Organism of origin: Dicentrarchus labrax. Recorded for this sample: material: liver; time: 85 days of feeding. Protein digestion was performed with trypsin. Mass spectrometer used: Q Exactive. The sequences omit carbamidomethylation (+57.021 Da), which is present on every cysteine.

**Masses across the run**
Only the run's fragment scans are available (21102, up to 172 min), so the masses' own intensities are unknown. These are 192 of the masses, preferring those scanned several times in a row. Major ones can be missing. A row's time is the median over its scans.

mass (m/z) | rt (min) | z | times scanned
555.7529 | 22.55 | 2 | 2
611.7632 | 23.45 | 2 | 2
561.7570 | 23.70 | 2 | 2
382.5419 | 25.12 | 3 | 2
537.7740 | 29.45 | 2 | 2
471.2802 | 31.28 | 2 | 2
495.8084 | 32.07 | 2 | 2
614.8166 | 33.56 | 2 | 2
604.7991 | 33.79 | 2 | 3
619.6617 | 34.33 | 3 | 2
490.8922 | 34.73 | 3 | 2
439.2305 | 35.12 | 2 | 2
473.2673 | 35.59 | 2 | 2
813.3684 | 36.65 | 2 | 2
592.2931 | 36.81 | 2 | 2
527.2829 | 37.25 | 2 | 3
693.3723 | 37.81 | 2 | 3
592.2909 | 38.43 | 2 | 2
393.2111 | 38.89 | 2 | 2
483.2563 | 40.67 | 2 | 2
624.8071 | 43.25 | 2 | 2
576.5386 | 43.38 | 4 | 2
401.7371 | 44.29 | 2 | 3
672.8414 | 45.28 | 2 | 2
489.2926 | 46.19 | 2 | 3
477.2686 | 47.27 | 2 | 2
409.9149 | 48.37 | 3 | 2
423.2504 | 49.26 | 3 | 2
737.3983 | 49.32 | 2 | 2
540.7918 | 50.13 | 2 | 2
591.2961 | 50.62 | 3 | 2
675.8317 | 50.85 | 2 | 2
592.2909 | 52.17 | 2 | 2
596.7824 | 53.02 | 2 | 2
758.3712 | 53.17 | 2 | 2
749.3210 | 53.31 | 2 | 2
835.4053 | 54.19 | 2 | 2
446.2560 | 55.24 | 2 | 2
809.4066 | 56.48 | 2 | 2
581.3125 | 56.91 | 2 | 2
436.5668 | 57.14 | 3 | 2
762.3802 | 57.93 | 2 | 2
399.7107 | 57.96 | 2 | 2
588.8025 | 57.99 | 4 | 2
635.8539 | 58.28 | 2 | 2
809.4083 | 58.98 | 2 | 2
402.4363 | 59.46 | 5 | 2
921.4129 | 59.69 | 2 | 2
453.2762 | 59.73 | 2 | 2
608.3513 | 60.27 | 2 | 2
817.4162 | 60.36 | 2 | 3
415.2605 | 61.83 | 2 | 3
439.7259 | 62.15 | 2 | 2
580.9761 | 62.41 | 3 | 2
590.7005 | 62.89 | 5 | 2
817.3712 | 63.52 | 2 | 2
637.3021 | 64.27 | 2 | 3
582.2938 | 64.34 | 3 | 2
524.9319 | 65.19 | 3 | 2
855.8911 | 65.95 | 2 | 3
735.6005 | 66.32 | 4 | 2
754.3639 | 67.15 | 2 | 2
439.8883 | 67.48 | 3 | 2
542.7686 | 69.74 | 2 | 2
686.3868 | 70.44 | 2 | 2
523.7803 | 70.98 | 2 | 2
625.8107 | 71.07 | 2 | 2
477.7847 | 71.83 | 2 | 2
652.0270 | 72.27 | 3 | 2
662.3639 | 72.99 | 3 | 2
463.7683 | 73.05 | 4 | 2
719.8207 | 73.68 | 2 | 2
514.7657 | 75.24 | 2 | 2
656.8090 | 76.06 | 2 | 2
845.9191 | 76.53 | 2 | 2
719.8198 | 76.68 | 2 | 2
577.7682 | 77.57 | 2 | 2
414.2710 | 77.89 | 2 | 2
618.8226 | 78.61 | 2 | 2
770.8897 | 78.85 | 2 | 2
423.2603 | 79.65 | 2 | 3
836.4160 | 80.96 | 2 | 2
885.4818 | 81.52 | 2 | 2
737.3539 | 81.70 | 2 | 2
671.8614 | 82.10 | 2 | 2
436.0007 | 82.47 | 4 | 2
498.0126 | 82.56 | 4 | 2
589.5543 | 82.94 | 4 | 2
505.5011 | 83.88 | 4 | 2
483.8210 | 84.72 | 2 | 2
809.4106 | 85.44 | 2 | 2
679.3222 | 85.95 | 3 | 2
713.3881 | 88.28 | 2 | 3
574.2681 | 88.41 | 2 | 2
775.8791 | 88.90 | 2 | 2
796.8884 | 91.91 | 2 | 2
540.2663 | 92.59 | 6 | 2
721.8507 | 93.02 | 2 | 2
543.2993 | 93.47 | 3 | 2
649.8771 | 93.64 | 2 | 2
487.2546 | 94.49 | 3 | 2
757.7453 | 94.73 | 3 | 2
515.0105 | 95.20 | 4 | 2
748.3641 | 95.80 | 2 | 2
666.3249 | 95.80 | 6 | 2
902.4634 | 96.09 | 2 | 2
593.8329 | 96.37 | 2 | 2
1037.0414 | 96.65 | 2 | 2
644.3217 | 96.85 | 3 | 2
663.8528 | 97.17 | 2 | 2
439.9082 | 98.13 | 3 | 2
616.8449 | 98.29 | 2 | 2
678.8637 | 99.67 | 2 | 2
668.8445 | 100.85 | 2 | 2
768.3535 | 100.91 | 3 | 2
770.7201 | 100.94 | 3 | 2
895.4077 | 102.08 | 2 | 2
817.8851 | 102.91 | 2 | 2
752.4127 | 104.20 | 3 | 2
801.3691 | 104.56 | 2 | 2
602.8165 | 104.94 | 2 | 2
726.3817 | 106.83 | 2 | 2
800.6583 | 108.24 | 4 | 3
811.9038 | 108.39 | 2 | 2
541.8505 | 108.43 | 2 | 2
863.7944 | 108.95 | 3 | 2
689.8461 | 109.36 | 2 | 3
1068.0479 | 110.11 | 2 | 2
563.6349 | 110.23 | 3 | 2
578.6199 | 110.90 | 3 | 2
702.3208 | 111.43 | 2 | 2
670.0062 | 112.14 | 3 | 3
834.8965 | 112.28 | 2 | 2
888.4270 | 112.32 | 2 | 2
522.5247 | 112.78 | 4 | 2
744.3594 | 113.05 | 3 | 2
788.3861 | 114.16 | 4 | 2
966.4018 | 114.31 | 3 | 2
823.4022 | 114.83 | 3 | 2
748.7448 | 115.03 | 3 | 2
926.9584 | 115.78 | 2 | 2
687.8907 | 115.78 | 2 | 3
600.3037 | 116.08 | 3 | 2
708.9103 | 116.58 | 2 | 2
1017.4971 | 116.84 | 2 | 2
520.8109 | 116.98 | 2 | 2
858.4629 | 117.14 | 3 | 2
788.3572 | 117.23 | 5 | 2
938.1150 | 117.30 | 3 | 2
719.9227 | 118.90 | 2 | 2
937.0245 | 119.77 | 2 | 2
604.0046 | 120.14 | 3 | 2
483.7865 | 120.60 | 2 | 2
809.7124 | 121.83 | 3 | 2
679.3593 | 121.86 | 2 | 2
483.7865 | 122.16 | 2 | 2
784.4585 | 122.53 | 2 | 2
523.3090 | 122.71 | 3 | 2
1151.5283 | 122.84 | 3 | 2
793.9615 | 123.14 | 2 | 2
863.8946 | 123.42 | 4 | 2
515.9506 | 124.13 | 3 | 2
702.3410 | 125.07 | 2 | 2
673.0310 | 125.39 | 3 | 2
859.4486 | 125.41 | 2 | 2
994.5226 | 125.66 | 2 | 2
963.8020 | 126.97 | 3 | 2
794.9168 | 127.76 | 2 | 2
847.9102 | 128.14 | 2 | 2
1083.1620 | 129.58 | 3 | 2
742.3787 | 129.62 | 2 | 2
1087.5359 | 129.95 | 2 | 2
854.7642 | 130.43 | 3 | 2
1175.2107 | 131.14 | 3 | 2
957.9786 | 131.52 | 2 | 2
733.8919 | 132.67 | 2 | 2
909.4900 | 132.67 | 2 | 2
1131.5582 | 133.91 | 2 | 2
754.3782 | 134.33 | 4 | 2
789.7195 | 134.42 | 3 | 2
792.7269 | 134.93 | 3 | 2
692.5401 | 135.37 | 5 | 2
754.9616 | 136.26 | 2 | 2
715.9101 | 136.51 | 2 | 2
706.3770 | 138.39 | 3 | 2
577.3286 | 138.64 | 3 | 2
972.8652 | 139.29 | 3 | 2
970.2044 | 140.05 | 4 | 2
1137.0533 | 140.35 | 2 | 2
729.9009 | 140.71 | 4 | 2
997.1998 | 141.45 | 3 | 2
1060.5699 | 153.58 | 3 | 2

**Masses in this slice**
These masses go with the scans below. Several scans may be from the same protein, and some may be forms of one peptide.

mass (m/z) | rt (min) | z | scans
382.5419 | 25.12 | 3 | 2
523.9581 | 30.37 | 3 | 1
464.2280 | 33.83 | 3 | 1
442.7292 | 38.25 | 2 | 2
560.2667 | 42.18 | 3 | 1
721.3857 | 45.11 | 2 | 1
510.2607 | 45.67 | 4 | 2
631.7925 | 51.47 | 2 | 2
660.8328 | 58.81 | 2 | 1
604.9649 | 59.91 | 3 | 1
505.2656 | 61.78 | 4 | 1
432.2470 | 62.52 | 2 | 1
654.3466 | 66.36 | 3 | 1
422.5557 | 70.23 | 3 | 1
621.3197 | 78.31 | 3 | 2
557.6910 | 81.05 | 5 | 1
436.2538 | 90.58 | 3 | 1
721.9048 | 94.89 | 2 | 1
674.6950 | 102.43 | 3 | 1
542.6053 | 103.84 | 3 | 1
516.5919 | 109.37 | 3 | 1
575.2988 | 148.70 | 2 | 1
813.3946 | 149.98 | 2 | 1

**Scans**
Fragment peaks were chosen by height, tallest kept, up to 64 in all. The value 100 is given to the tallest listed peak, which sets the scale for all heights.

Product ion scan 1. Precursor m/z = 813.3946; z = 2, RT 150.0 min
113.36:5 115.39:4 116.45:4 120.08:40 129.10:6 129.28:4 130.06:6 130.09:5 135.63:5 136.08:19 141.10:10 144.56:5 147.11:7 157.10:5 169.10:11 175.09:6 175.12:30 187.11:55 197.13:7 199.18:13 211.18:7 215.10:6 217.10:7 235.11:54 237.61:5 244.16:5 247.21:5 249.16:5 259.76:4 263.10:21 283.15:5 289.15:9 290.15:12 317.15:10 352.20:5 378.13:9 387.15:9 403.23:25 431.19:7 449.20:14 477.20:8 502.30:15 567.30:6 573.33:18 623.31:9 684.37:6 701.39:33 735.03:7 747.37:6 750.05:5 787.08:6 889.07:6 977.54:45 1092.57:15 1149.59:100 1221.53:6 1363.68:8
Peptide candidates: {"DFN(+0.98)VGDYIQAVLDR": "confident, 99%"}
Protein: Alpha-1,4 glucan phosphorylase (pygl, A0A8C4IMS3)
Annotated peaks:
Imm-F: 120.08
int. VG-CO: 129.10
Imm-Y: 136.08
int. VG: 157.10
y1: 175.12
int. N(+0.98)V-CO: 187.11
int. N(+0.98)V: 215.10
a2: 235.11
b2: 263.10
y2: 290.15
b3: 378.13
int. N(+0.98)VGD: 387.15
y3: 403.23
a4: 449.20
b4: 477.20
y4: 502.30
y5: 573.33
y6-NH3: 684.37
y6: 701.39
y8: 977.54
y9: 1092.57
y10: 1149.59
y12: 1363.68

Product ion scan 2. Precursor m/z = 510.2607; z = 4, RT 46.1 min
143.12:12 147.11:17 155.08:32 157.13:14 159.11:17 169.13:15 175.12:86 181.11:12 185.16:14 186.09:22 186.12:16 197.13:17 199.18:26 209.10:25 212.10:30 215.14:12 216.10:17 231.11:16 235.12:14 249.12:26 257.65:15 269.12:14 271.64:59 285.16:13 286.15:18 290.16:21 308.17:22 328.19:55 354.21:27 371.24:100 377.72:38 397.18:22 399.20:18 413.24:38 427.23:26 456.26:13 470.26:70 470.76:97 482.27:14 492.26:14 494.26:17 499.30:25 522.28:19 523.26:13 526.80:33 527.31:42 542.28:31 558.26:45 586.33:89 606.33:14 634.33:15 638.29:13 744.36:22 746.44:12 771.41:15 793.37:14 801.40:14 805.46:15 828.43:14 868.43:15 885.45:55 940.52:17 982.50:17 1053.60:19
Peptide candidates: {"RHEVPPHIYSIADNAYR": "fairly confident, 90%"}
Protein: Myosin heavy chain 11 (myh11a, A0A8C4HPL7)
Annotated peaks:
y1: 175.12
b7+++: 285.16
b7++: 427.23
b4: 522.28
y4: 523.26
y5: 638.29
Probable second peptide in the scan: HAVPHLVANLPGGGQSQPVR (4+), giving b2 209.10, b3 308.17, y3 371.24, y4 499.30, b5 542.28, y5 586.33, y7 771.41, y8 828.43, y9 885.45, y10 982.50

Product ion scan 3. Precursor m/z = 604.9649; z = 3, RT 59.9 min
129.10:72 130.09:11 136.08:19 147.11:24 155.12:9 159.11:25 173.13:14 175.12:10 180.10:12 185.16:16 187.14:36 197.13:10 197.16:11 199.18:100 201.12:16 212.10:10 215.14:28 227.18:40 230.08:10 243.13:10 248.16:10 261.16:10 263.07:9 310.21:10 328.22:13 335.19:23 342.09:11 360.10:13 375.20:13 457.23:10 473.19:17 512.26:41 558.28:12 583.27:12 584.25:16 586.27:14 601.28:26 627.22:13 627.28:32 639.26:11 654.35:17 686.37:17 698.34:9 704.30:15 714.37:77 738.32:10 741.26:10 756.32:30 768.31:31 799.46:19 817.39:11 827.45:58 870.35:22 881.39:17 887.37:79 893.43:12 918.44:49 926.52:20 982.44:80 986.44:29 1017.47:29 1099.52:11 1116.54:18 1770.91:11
Peptide candidates: {"KLEDDILVMEDHNNK": "confident, 99%"}
Protein: Myosin heavy chain 11 (myh11a, A0A8C4HPL7)
Annotated peaks:
y1-H2O: 129.10
y1-NH3: 130.09
y1: 147.11
y2: 261.16
int. EDD-H2O: 342.09
int. EDD: 360.10
y3: 375.20
int. DDIL: 457.23
int. LEDD: 473.19
y4: 512.26
b5-H2O: 583.27
b5-NH3: 584.25
b5: 601.28
y5: 627.28
a6: 686.37
b6: 714.37
y6-H2O: 738.32
y6: 756.32
a7: 799.46
b7: 827.45
y7-NH3: 870.35
y7: 887.37
b8: 926.52
y8: 986.44
y9: 1099.52

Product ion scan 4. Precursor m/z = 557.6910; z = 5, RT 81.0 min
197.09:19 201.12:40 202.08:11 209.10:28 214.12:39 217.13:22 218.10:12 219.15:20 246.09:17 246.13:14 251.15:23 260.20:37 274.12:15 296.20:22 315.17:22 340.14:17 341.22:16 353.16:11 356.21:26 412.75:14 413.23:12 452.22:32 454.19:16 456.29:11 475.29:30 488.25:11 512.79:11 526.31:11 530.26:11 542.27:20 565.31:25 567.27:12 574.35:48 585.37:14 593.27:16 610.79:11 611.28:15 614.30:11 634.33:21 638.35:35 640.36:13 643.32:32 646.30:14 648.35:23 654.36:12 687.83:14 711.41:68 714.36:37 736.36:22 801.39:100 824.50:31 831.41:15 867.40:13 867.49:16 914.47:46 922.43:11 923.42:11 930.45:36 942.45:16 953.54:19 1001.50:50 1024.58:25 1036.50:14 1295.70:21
Peptide candidates: {"VNMAHLCIVGSHAVN(+0.98)GVAEIHSNIIK": "fairly confident, 85%"}
Protein: Alpha-1,4 glucan phosphorylase (pygl, A0A8C4IMS3)
Annotated peaks:
b2-NH3: 197.09
b2: 214.12
y2: 260.20
int. SNI: 315.17
int. MAH: 340.14
int. NII: 341.22
int. GSHA: 353.16
y6++: 356.21
y7++: 412.75
int. IHSN: 452.22
int. NMAH: 454.19
y9++: 512.79
y5: 574.35
y12++: 648.35
y6: 711.41
b14-H2O++: 736.36
y7: 824.50
b8-NH3: 922.43
y8: 953.54
y9: 1024.58
y12: 1295.70

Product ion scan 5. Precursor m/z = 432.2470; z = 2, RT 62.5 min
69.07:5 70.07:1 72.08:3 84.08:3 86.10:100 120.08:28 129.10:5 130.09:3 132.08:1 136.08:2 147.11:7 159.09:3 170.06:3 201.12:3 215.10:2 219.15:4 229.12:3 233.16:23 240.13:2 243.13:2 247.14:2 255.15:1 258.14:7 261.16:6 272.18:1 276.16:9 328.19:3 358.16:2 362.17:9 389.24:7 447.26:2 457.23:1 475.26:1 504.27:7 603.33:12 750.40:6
Peptide candidates: {"IFVDIEK": "confident, 99%"}
Protein: Alpha-1,4 glucan phosphorylase (pygl, A0A8C4IMS3)
Annotated peaks:
Imm-V: 72.08
Imm-K-NH3: 84.08
Imm-L/I: 86.10
Imm-F: 120.08
y1-H2O: 129.10
y1-NH3: 130.09
y1: 147.11
int. DI-CO: 201.12
int. VD: 215.10
int. FV-CO: 219.15
int. DI: 229.12
a2: 233.16
int. IE: 243.13
int. FV: 247.14
y2-H2O: 258.14
b2: 261.16
y2: 276.16
int. VDI: 328.19
int. DIE: 358.16
int. FVD: 362.17
y3: 389.24
a4: 447.26
int. VDIE: 457.23
b4: 475.26
y4: 504.27
y5: 603.33
y6: 750.40

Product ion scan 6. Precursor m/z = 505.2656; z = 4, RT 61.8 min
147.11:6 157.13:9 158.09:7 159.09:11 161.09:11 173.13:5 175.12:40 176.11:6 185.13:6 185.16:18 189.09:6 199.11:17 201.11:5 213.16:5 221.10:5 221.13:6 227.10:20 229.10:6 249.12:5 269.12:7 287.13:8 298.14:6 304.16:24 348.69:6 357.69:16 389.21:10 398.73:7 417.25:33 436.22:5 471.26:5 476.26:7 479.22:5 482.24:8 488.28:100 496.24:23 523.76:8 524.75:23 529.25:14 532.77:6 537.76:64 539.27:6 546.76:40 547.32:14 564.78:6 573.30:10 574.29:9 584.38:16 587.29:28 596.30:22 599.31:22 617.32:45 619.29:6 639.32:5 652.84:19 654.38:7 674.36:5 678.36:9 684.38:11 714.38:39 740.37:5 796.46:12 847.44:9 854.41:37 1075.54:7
Peptide candidates: {"RTFAYTNHTVLPEALER": "confident, 99%"}
Protein: Alpha-1,4 glucan phosphorylase (pygl, A0A8C4IMS3)
Annotated peaks:
int. AL-CO: 157.13
y1-NH3: 158.09
y1: 175.12
int. AL: 185.13
int. VL-CO: 185.16
int. PE-CO: 199.11
int. VL: 213.16
int. TF-CO: 221.13
int. PE: 227.10
int. TF: 249.12
y2-NH3: 287.13
int. PEA: 298.14
y2: 304.16
y6-H2O++: 348.69
y6++: 357.69
y3: 417.25
y4-NH3: 471.26
b4: 476.26
y4: 488.28
b8++: 496.24
b9-H2O++: 537.76
b9++: 546.76
b10-H2O++: 587.29
b10++: 596.30
y5-H2O: 599.31
y5: 617.32
b5: 639.32
b11++: 652.84
y6: 714.38
b6: 740.37
b7: 854.41

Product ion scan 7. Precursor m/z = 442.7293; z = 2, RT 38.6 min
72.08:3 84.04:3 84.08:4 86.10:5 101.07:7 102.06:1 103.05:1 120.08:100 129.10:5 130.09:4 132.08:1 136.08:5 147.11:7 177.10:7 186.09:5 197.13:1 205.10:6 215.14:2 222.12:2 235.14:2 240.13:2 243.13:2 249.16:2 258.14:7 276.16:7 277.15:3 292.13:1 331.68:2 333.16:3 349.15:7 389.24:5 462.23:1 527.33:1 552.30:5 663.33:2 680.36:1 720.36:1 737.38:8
Peptide candidates: {"FGQYLEK": "confident, 99%"}
Protein: Alpha-1,4 glucan phosphorylase (pygl, A0A8C4IMS3)
Annotated peaks:
Imm-E-H2O: 84.04
Imm-K-NH3: 84.08
Imm-L/I: 86.10
Imm-Q: 101.07
Imm-E: 102.06
Imm-F: 120.08
y1-H2O: 129.10
y1-NH3: 130.09
Imm-Y: 136.08
y1: 147.11
a2: 177.10
int. GQ: 186.09
b2: 205.10
int. LE-CO: 215.14
int. LE: 243.13
int. YL-CO: 249.16
y2-H2O: 258.14
y2: 276.16
int. YL: 277.15
int. QY: 292.13
y5-H2O++: 331.68
b3: 333.16
int. GQY: 349.15
y3: 389.24
int. GQYL: 462.23
y4: 552.30
y5-NH3: 663.33
y5: 680.36
y6-NH3: 720.36
y6: 737.38

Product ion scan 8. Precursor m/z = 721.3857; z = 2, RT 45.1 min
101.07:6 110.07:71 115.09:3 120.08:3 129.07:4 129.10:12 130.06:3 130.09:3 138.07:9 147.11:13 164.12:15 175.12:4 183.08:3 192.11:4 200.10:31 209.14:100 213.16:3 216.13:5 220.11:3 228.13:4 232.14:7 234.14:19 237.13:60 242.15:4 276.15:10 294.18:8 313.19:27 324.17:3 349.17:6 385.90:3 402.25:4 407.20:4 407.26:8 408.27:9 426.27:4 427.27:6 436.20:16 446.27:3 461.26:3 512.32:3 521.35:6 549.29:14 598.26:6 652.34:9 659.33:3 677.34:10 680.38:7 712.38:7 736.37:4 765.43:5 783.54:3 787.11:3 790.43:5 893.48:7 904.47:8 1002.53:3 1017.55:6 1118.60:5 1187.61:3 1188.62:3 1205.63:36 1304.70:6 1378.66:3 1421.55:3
Peptide candidates: {"HVSTLNIQLSDSK": "confident, 99%"}
Protein: Myosin heavy chain 11 (myh11a, A0A8C4HPL7)
Annotated peaks:
Imm-Q: 101.07
Imm-H: 110.07
y1-H2O: 129.10
y1-NH3: 130.09
y1: 147.11
a2: 209.14
y2-H2O: 216.13
int. LN: 228.13
y2: 234.14
b2: 237.13
int. IQ: 242.15
b3: 324.17
y3: 349.17
b4-H2O: 407.20
y4: 436.20
y5: 549.29
b6: 652.34
y6-H2O: 659.33
y6: 677.34
parent-H2O++: 712.38
b7: 765.43
y7: 790.43
b8: 893.48
y8: 904.47
y9: 1017.55
y10: 1118.60
y11-H2O: 1187.61
y11-H2O iso1: 1188.62
y11: 1205.63
y12: 1304.70

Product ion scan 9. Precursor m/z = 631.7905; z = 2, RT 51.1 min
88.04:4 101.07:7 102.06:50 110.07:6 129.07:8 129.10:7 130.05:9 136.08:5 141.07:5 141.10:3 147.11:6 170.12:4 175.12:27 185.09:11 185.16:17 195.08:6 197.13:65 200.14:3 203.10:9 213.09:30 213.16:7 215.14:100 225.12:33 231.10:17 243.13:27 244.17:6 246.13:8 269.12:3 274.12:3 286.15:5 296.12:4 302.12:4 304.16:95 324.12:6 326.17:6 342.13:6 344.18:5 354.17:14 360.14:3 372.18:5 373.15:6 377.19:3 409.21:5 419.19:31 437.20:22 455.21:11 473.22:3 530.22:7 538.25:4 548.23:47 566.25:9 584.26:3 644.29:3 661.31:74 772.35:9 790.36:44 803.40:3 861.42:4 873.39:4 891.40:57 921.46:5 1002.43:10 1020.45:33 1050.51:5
Peptide candidates: {"ELETELEDER": "confident, 99%"}
Protein: Myosin heavy chain 11 (myh11a, A0A8C4HPL7)
Annotated peaks:
Imm-D: 88.04
a1: 102.06
y1: 175.12
int. ET-CO: 203.10
int. ET-H2O: 213.09
a2: 215.14
b2-H2O: 225.12
int. ET: 231.10
b2: 243.13
y2-H2O: 286.15
y2: 304.16
int. ETE-H2O: 342.13
a3: 344.18
b3-H2O: 354.17
int. ETE: 360.14
b3: 372.18
y3: 419.19
y7-H2O++: 437.20
b4-H2O: 455.21
b4: 473.22
y4-H2O: 530.22
y4: 548.23
b5-H2O: 584.26
y5-NH3: 644.29
y5: 661.31
y6-H2O: 772.35
y6: 790.36
y7-H2O: 873.39
y7: 891.40
y8-H2O: 1002.43
y8: 1020.45

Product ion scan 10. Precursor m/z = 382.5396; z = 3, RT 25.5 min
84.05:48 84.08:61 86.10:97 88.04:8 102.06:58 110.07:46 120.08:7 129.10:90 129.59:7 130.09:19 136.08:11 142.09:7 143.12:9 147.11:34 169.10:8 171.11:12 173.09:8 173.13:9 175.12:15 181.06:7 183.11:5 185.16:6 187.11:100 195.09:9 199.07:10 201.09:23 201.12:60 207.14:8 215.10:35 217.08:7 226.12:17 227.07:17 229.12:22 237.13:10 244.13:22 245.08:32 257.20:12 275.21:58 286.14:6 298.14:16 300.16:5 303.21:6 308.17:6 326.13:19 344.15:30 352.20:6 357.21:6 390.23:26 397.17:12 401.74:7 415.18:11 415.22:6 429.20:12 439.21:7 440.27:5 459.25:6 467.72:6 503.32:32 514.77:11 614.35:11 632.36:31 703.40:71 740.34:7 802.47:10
Peptide candidates: {"VEDVAELDKK": "confident, 99%"}
Protein: Alpha-1,4 glucan phosphorylase (pygl, A0A8C4IMS3)
Annotated peaks:
Imm-E-H2O: 84.05
Imm-K-NH3: 84.08
Imm-L/I: 86.10
Imm-D: 88.04
Imm-E: 102.06
y1-H2O: 129.10
y2-NH3++: 129.59
y1-NH3: 130.09
int. VA-CO: 143.12
y1: 147.11
int. VA: 171.11
int. AE-CO: 173.09
y3-NH3++: 187.11
int. AE: 201.09
a2: 201.12
int. DV: 215.10
int. ED-CO: 217.08
int. ED-H2O: 227.07
b2: 229.12
int. DK: 244.13
int. ED: 245.08
y2-H2O: 257.20
y2: 275.21
int. DVA: 286.14
int. VAE: 300.16
y5-NH3++: 308.17
b3-H2O: 326.13
b3: 344.15
y6++: 352.20
int. LDK: 357.21
y3: 390.23
y7++: 401.74
int. EDVA: 415.18
int. AELD: 429.20
y8++: 459.25
y4: 503.32
y9-H2O++: 514.77
y5-H2O: 614.35
y5: 632.36
y6: 703.40
y7: 802.47

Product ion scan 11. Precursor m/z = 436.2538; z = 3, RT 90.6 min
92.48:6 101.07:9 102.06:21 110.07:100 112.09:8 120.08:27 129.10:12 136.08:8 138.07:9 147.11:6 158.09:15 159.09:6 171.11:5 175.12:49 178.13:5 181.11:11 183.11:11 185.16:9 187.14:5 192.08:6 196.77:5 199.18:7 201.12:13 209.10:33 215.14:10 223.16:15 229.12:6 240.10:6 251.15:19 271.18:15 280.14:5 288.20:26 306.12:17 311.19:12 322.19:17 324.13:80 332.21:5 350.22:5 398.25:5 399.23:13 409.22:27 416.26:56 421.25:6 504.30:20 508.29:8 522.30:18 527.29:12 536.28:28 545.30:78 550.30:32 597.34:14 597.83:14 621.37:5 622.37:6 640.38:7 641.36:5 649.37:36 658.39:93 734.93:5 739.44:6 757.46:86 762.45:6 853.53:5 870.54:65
Peptide candidates: {"LDAHLVLEQLR": "confident, 99%"}
Protein: Myosin heavy chain 11 (myh11a, A0A8C4HPL7)
Annotated peaks:
Imm-Q: 101.07
Imm-E: 102.06
Imm-H: 110.07
Imm-R-NH3: 112.09
y1-NH3: 158.09
y1: 175.12
int. AH-CO: 181.11
a2: 201.12
int. AH: 209.10
int. HL-CO: 223.16
b2: 229.12
int. HL: 251.15
y2-NH3: 271.18
y2: 288.20
int. AHL: 322.19
int. DAH: 324.13
int. HLV: 350.22
y3-H2O: 398.25
y3-NH3: 399.23
y3: 416.26
int. AHLV: 421.25
y8++: 504.30
a5: 522.30
y4-H2O: 527.29
y4: 545.30
b5: 550.30
y10++: 597.34
y10++ iso1: 597.83
a6: 621.37
y5-H2O: 640.38
y5-NH3: 641.36
b6: 649.37
y5: 658.39
y6-H2O: 739.44
y6: 757.46
b7: 762.45
y7: 870.54

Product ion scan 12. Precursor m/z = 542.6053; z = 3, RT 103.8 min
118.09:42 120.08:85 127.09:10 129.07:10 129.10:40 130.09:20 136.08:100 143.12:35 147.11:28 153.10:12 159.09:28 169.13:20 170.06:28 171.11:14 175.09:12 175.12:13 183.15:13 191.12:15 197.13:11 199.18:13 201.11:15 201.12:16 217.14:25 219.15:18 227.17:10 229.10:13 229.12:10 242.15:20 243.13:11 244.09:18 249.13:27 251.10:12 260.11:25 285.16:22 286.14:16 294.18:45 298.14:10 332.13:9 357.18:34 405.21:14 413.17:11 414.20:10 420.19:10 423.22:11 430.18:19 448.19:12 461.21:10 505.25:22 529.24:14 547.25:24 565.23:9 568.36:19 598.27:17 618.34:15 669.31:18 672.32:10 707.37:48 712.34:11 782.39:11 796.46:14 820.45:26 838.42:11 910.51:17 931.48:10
Peptide candidates: {"VCSTVMQLGNIEFK": "confident, 99%"}
Protein: Myosin heavy chain 11 (myh11a, A0A8C4HPL7)
Annotated peaks:
Imm-F: 120.08
y1-H2O: 129.10
y1-NH3: 130.09
y1: 147.11
b2: 260.11
int. LGN: 285.16
y2: 294.18
int. NIE: 357.18
y3-H2O: 405.21
int. GNIE: 414.20
a4: 420.19
y3: 423.22
b4-H2O: 430.18
b4: 448.19
b5-H2O: 529.24
b5: 547.25
y6: 707.37
y7: 820.45
y8-NH3: 931.48

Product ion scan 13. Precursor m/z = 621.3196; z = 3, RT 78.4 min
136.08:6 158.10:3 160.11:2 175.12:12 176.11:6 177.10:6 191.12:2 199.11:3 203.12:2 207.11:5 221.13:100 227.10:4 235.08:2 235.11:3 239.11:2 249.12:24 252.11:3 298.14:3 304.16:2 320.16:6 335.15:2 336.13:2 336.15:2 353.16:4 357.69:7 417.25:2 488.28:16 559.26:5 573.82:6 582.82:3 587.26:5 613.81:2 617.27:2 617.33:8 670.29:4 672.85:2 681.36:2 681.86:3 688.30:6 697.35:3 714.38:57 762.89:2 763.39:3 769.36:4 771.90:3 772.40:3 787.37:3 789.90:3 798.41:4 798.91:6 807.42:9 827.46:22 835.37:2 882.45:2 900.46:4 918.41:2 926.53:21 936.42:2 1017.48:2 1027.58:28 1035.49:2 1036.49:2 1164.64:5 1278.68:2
Relative to scan 6, the neutral mass is about 156.10 Da lighter. Recurring here: scan 6's y1, y2, y3, y4, y5, y6 and y6++. Shifted by that mass: that scan's b4 to 320.16 (b3 here).
Peptide candidates: {"TFAYTNHTVLPEALER": "confident, 99%"}
Protein: Alpha-1,4 glucan phosphorylase (pygl, A0A8C4IMS3)
Annotated peaks:
Imm-Y: 136.08
y1: 175.12
int. PE-CO: 199.11
int. AY-CO: 207.11
a2: 221.13
int. PE: 227.10
int. AY: 235.11
int. HT: 239.11
b2: 249.12
int. NH: 252.11
int. PEA: 298.14
y2: 304.16
b3: 320.16
int. TNH-H2O: 335.15
int. AYT: 336.15
int. TNH: 353.16
y6++: 357.69
y3: 417.25
y4: 488.28
y10-H2O++: 573.82
y10++: 582.82
y5: 617.33
y12-H2O++: 681.36
y12-NH3++: 681.86
y6-NH3: 697.35
y6: 714.38
y13-H2O++: 762.89
y13-H2O++ iso1: 763.39
y13++: 771.90
y13++ iso1: 772.40
y14-H2O++: 798.41
y14-NH3++: 798.91
y14++: 807.42
y7: 827.46
b7: 835.37
b8-H2O: 918.41
y8: 926.53
b8: 936.42
b9-H2O: 1017.48
y9: 1027.58
b9: 1035.49
b9 iso1: 1036.49
y10: 1164.64
y11: 1278.68

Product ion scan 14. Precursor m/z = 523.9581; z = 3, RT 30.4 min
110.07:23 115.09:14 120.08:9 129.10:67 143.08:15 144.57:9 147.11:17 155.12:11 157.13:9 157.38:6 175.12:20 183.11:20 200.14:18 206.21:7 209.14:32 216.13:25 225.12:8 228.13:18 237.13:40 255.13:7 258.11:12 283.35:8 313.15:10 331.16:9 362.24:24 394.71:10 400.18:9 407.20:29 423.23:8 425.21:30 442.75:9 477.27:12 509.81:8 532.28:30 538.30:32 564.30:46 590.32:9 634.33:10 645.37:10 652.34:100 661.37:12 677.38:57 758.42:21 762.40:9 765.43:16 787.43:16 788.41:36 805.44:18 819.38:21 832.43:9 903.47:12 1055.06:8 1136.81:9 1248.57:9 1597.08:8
Against scan 8, this peptide measures about 128.10 Da heavier. Recurring here: scan 8's b2, b6, b7 and y1. Moved by the same mass: scan 8's y2 to 362.24 (y3 here), y3 to 477.27 (y4 here), y4 to 564.30 (y5 here), y5 to 677.38 (y6 here), y6 to 805.44 (y7 here).
Peptide candidates: {"HVSTLNIQLSDSKK": "confident, 99%"}
Protein: Myosin heavy chain 11 (myh11a, A0A8C4HPL7)
Annotated peaks:
Imm-H: 110.07
y1-H2O: 129.10
y1: 147.11
int. LN-CO: 200.14
a2: 209.14
int. SK: 216.13
int. LN: 228.13
b2: 237.13
int. DSK-H2O: 313.15
int. DSK: 331.16
y3: 362.24
y7-NH3++: 394.71
b4-H2O: 407.20
b4: 425.21
y4: 477.27
b5: 538.30
y5: 564.30
b6-H2O: 634.33
b6: 652.34
y6: 677.38
b7: 765.43
y7-H2O: 787.43
y7-NH3: 788.41
y7: 805.44

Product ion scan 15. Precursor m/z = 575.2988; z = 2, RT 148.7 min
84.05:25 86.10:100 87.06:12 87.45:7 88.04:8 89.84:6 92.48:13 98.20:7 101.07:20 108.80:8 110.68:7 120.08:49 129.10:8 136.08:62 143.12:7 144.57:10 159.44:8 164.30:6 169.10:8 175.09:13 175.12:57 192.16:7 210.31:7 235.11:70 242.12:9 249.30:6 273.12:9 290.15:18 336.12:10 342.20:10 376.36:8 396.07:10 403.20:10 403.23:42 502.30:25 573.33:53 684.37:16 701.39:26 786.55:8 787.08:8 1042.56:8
Against scan 1, this peptide measures about 476.19 Da lighter. Recurring here: scan 1's y1, y2, y3, y4, y5 and y6.
Peptide candidates: {"GDYIQAVLDR": "confident, 99%"}
Protein: Alpha-1,4 glucan phosphorylase (pygl, A0A8C4IMS3)
Annotated peaks:
Imm-Q-NH3: 84.05
Imm-L/I: 86.10
Imm-D: 88.04
Imm-Q: 101.07
Imm-Y: 136.08
y1: 175.12
y2-NH3: 273.12
y2: 290.15
b3: 336.12
y6-H2O++: 342.20
y3: 403.23
y4: 502.30
y5: 573.33
y6-NH3: 684.37
y6: 701.39

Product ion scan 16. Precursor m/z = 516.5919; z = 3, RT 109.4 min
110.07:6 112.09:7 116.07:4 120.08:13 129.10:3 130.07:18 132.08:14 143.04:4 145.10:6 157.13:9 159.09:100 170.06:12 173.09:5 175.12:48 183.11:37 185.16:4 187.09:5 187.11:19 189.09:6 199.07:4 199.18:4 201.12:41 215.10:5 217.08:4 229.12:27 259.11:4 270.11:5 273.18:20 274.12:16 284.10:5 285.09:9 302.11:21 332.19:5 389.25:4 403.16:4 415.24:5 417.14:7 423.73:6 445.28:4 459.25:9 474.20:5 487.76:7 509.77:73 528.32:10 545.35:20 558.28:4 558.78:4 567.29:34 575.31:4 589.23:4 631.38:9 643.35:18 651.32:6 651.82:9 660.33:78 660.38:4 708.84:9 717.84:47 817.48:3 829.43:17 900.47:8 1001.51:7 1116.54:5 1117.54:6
Peptide candidates: {"LDWDTAWDLTRR": "confident, 99%"}
Protein: Alpha-1,4 glucan phosphorylase (pygl, A0A8C4IMS3)
Annotated peaks:
Imm-R-NH3: 112.09
int. TA-CO: 145.10
Imm-W: 159.09
int. TA: 173.09
y1: 175.12
int. DT-CO: 189.09
int. DT-H2O: 199.07
a2: 201.12
int. DT: 217.08
b2: 229.12
y4++: 273.18
int. DW-CO: 274.12
int. DW: 302.11
int. WDT: 403.16
y3-NH3: 415.24
int. DWD: 417.14
y6++: 423.73
y7++: 459.25
int. WDTA: 474.20
y8++: 509.77
y4-NH3: 528.32
y4: 545.35
y9-H2O++: 558.28
y9-NH3++: 558.78
y9++: 567.29
y5-NH3: 643.35
y10-H2O++: 651.32
y10-NH3++: 651.82
y10++: 660.33
y5: 660.38
y11-H2O++: 708.84
y11++: 717.84
y6-NH3: 829.43
y7-NH3: 900.47
y8-NH3: 1001.51
y9-NH3: 1116.54
y9-NH3 iso1: 1117.54

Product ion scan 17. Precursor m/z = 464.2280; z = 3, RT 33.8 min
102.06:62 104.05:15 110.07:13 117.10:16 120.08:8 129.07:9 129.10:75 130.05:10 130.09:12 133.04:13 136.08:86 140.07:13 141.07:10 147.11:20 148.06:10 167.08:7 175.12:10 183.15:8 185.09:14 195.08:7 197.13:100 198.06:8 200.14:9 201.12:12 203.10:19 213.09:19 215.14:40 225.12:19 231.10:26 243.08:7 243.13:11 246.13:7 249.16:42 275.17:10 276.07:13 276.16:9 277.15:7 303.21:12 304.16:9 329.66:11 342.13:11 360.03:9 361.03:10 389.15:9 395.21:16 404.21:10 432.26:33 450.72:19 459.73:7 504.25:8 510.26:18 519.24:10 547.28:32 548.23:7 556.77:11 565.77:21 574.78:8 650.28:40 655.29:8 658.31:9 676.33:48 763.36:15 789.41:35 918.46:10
Relative to scan 9, this peptide measures about 128.10 Da heavier. Shared peaks include that scan's b2. Shifted by that mass: scan 9's y1 to 303.21 (y2 here), y2 to 432.26 (y3 here), y3 to 547.28 (y4 here), y4 to 676.33 (y5 here), y5 to 789.41 (y6 here).
Peptide candidates: {"ELETELEDERK": "confident, 99%"}
Protein: Myosin heavy chain 11 (myh11a, A0A8C4HPL7)
Annotated peaks:
a1: 102.06
y1-H2O: 129.10
y1-NH3: 130.09
y1: 147.11
a2: 215.14
b2-H2O: 225.12
b2: 243.13
y2: 303.21
y5-H2O++: 329.66
y6++: 395.21
y3: 432.26
y7-H2O++: 450.72
y7++: 459.73
y8++: 510.26
y4: 547.28
y9-H2O++: 565.77
y9++: 574.78
y5-H2O: 658.31
y5: 676.33
y6: 789.41
y7: 918.46

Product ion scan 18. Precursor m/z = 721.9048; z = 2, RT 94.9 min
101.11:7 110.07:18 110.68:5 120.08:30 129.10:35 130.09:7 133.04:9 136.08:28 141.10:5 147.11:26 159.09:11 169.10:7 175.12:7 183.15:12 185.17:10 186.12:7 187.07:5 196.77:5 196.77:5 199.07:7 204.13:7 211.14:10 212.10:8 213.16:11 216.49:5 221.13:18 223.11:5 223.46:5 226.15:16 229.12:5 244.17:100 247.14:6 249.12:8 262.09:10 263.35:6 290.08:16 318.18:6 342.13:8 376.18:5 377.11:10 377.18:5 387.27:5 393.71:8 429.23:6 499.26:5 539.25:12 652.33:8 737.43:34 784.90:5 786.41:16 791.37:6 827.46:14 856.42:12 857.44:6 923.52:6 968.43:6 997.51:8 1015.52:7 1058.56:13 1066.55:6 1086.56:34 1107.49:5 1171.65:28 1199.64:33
Peptide candidates: {"(-17.03)-QRYEILAASAIPK": "confident, 99%"}
Protein: Myosin heavy chain 11 (myh11a, A0A8C4HPL7)
Annotated peaks:
Imm-K: 101.11
y1-H2O: 129.10
y1-NH3: 130.09
Imm-Y: 136.08
y1: 147.11
y2-H2O: 226.15
y2: 244.17
b6++: 393.71
b7++: 429.23
b9-H2O++: 499.26
b6: 786.41
b7: 857.44
b9-H2O: 997.51
b9: 1015.52
a10: 1058.56
b10: 1086.56
a11: 1171.65
b11: 1199.64

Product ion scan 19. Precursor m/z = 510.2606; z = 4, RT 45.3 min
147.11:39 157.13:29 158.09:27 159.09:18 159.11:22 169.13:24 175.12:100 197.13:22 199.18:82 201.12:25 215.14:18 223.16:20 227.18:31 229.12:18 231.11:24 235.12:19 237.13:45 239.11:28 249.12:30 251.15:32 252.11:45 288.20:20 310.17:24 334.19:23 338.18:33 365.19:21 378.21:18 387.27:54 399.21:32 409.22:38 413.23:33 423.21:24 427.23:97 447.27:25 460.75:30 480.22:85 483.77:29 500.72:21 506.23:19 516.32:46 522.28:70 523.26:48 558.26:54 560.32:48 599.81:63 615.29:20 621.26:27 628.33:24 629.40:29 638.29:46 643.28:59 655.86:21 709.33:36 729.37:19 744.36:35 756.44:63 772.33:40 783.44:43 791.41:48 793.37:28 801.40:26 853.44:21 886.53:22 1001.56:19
The same precursor as scan 2. The peaks in common include scan 2's b4, b7++, y1, y4 and y5.
Peptide candidates: {"RHEVPPHIYSIADNAYR": "confident, 99%"}
Protein: Myosin heavy chain 11 (myh11a, A0A8C4HPL7)
Annotated peaks:
y1-NH3: 158.09
y1: 175.12
b5++: 310.17
y2: 338.18
y3: 409.22
b3: 423.21
b7++: 427.23
b8++: 483.77
y4-NH3: 506.23
b4: 522.28
y4: 523.26
b10-H2O++: 599.81
y5-NH3: 621.26
y5: 638.29
y6: 709.33
b7: 853.44

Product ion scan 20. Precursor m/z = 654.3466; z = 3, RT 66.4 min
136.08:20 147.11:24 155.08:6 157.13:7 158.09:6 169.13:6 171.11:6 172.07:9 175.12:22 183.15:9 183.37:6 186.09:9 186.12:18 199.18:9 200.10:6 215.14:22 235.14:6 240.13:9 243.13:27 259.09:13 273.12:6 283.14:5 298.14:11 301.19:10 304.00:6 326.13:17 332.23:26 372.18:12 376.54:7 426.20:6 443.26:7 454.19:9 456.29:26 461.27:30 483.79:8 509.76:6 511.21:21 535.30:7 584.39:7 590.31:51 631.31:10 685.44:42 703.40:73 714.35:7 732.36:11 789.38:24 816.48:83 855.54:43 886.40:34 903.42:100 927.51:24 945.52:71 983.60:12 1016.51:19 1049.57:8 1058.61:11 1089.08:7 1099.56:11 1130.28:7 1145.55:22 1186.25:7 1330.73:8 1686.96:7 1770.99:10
Peptide candidates: {"KLEEMTGNIELLEEGKK": "confident, 99%"}
Protein: Myosin heavy chain 11 (myh11a, A0A8C4HPL7)
Annotated peaks:
y1: 147.11
int. GN: 172.07
int. GK: 186.12
int. LE-CO: 215.14
int. LE: 243.13
int. EE: 259.09
int. TGN: 273.12
y3: 332.23
int. LEE: 372.18
y4-H2O: 443.26
y4: 461.27
y5: 590.31
b5: 631.31
y6: 703.40
b6-H2O: 714.35
b6: 732.36
b7: 789.38
y7: 816.48
b8-NH3: 886.40
b8: 903.42
y8-H2O: 927.51
y8: 945.52
b9: 1016.51
y9: 1058.61
b10: 1145.55
y12: 1330.73

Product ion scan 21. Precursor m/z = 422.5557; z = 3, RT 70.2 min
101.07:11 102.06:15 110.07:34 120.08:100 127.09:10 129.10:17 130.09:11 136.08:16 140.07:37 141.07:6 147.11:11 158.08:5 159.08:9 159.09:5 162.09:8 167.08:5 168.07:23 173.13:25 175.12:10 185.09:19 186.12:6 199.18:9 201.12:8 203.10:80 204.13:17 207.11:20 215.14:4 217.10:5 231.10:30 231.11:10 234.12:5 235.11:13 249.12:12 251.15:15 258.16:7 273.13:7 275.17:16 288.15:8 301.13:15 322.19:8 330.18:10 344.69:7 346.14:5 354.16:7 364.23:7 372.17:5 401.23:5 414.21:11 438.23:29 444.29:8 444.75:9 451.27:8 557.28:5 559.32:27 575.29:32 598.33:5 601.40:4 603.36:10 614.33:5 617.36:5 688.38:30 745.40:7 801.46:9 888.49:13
Peptide candidates: {"TEFSILHYAGK": "confident, 99%"}
Protein: Myosin heavy chain 11 (myh11a, A0A8C4HPL7)
Annotated peaks:
Imm-E: 102.06
Imm-H: 110.07
Imm-F: 120.08
y1-H2O: 129.10
y1-NH3: 130.09
Imm-Y: 136.08
y1: 147.11
int. SI-CO: 173.13
y2-H2O: 186.12
int. SI: 201.12
a2: 203.10
y2: 204.13
int. FS-CO: 207.11
int. FS-H2O: 217.10
b2: 231.10
int. FS: 235.11
int. LH: 251.15
int. HY-CO: 273.13
y3: 275.17
y5++: 288.15
int. HY: 301.13
y6++: 344.69
int. ILH: 364.23
int. HYA: 372.17
y7++: 401.23
int. LHY: 414.21
y4: 438.23
y8++: 444.75
int. SILH: 451.27
y5: 575.29
y6: 688.38
y7: 801.46
y8: 888.49

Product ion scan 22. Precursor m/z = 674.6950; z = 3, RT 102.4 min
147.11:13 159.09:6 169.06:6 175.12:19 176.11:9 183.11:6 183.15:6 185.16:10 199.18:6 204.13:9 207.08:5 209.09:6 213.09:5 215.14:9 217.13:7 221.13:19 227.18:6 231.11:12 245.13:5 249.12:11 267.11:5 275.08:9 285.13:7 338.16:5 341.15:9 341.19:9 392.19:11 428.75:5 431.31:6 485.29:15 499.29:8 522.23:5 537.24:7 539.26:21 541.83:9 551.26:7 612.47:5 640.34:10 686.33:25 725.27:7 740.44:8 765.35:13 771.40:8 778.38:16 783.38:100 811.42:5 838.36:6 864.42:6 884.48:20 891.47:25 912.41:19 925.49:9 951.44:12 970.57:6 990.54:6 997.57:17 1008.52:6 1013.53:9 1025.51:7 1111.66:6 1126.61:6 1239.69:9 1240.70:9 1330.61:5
Peptide candidates: {"DKLREELLLEPFSNYR": "confident, 99%"}
Protein: Myosin heavy chain 11 (myh11a, A0A8C4HPL7)
Annotated peaks:
y1: 175.12
y6++: 392.19
b8++: 499.29
y4-NH3: 522.23
y4: 539.26
y5: 686.33
b6: 771.40
y6: 783.38
b7: 884.48
y7: 912.41
b8: 997.57
y8: 1025.51
b10: 1239.69
b10 iso1: 1240.70

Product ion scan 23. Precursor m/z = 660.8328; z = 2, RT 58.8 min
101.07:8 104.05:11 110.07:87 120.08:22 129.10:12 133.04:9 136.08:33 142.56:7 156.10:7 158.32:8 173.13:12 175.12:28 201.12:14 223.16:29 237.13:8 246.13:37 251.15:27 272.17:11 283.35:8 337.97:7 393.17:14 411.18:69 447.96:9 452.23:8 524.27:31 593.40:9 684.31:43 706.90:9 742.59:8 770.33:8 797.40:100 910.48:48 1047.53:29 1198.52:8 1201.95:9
Peptide candidates: {"CLHIITMYNR": "confident, 99%"}
Protein: Alpha-1,4 glucan phosphorylase (pygl, A0A8C4IMS3)
Annotated peaks:
Imm-M: 104.05
Imm-H: 110.07
a1: 133.04
Imm-Y: 136.08
y1: 175.12
int. LH-CO: 223.16
a2: 246.13
int. LH: 251.15
b3-H2O: 393.17
b3: 411.18
y3: 452.23
b4: 524.27
y5: 684.31
y6: 797.40
y7: 910.48
y8: 1047.53

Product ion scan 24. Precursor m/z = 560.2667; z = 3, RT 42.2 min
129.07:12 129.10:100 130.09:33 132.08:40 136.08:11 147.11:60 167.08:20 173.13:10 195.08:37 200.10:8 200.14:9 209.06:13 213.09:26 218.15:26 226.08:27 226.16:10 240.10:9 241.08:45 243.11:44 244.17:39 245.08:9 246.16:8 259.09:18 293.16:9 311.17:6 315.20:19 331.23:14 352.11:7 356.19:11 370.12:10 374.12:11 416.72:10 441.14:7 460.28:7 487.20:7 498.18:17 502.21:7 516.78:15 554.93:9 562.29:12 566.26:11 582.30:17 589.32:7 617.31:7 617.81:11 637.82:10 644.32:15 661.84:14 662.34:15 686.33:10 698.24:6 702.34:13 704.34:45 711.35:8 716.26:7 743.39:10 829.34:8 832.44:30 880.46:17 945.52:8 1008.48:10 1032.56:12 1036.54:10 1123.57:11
Peptide candidates: {"QEEEMSLKDEELAK": "confident, 99%"}
Protein: Myosin heavy chain 11 (myh11a, A0A8C4HPL7)
Annotated peaks:
y1-H2O: 129.10
y1-NH3: 130.09
y1: 147.11
y2-H2O: 200.14
y2: 218.15
b2-H2O: 240.10
b2-NH3: 241.08
y3: 331.23
b3-NH3: 370.12
int. DEE: 374.12
y7++: 416.72
y4: 460.28
int. DEEL: 487.20
b4-H2O: 498.18
int. KDEE: 502.21
y9++: 516.78
y10++: 582.30
y5: 589.32
y11-H2O++: 637.82
y6-H2O: 686.33
y12-H2O++: 702.34
y6: 704.34
y12++: 711.35
b6-H2O: 716.26
b7-H2O: 829.34
y7: 832.44
y8: 945.52
y9: 1032.56

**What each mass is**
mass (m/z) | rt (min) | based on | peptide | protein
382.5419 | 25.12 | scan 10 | VEDVAELDKK | pygl
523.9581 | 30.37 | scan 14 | HVSTLNIQLSDSKK | myh11a
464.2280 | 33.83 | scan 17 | ELETELEDERK | myh11a
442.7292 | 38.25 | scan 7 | FGQYLEK | pygl
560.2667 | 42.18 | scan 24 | QEEEMSLKDEELAK | myh11a
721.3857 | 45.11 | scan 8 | HVSTLNIQLSDSK | myh11a
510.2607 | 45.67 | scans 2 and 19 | RHEVPPHIYSIADNAYR | myh11a
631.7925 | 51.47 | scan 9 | ELETELEDER | myh11a
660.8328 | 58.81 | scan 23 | CLHIITMYNR | pygl
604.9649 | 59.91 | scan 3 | KLEDDILVMEDHNNK | myh11a
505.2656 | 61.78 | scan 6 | RTFAYTNHTVLPEALER | pygl
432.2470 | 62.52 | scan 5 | IFVDIEK | pygl
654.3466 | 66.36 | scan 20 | KLEEMTGNIELLEEGKK | myh11a
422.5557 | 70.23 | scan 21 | TEFSILHYAGK | myh11a
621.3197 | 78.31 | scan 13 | TFAYTNHTVLPEALER | pygl
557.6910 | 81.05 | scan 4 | VNMAHLCIVGSHAVN(+0.98)GVAEIHSNIIK | pygl
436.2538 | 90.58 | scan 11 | LDAHLVLEQLR | myh11a
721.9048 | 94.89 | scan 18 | (-17.03)-QRYEILAASAIPK | myh11a
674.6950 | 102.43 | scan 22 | DKLREELLLEPFSNYR | myh11a
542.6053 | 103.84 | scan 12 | VCSTVMQLGNIEFK | myh11a
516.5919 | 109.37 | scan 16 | LDWDTAWDLTRR | pygl
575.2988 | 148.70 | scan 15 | GDYIQAVLDR | pygl
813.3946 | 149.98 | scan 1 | DFN(+0.98)VGDYIQAVLDR | pygl

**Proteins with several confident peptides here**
- Scans 1, 4, 5, 6, 7, 10, 13, 15, 16 and 23: 10 peptides of Alpha-1,4 glucan phosphorylase (pygl, A0A8C4IMS3). These scans cover residues 296-309, 390-424, 477-502, 583-589, 618-627 and 753-762 of its 892 residues.
- Scans 2, 3, 8, 9, 11, 12, 14, 17, 18, 19, 20, 21, 22 and 24: 13 peptides of Myosin heavy chain 11 (myh11a, A0A8C4HPL7). These scans cover residues 146-162, 300-315, 356-369, 580-590, 697-707, 733-745, 857-870, 989-1003, 1372-1402 and 1607-1617 of its 1943 residues.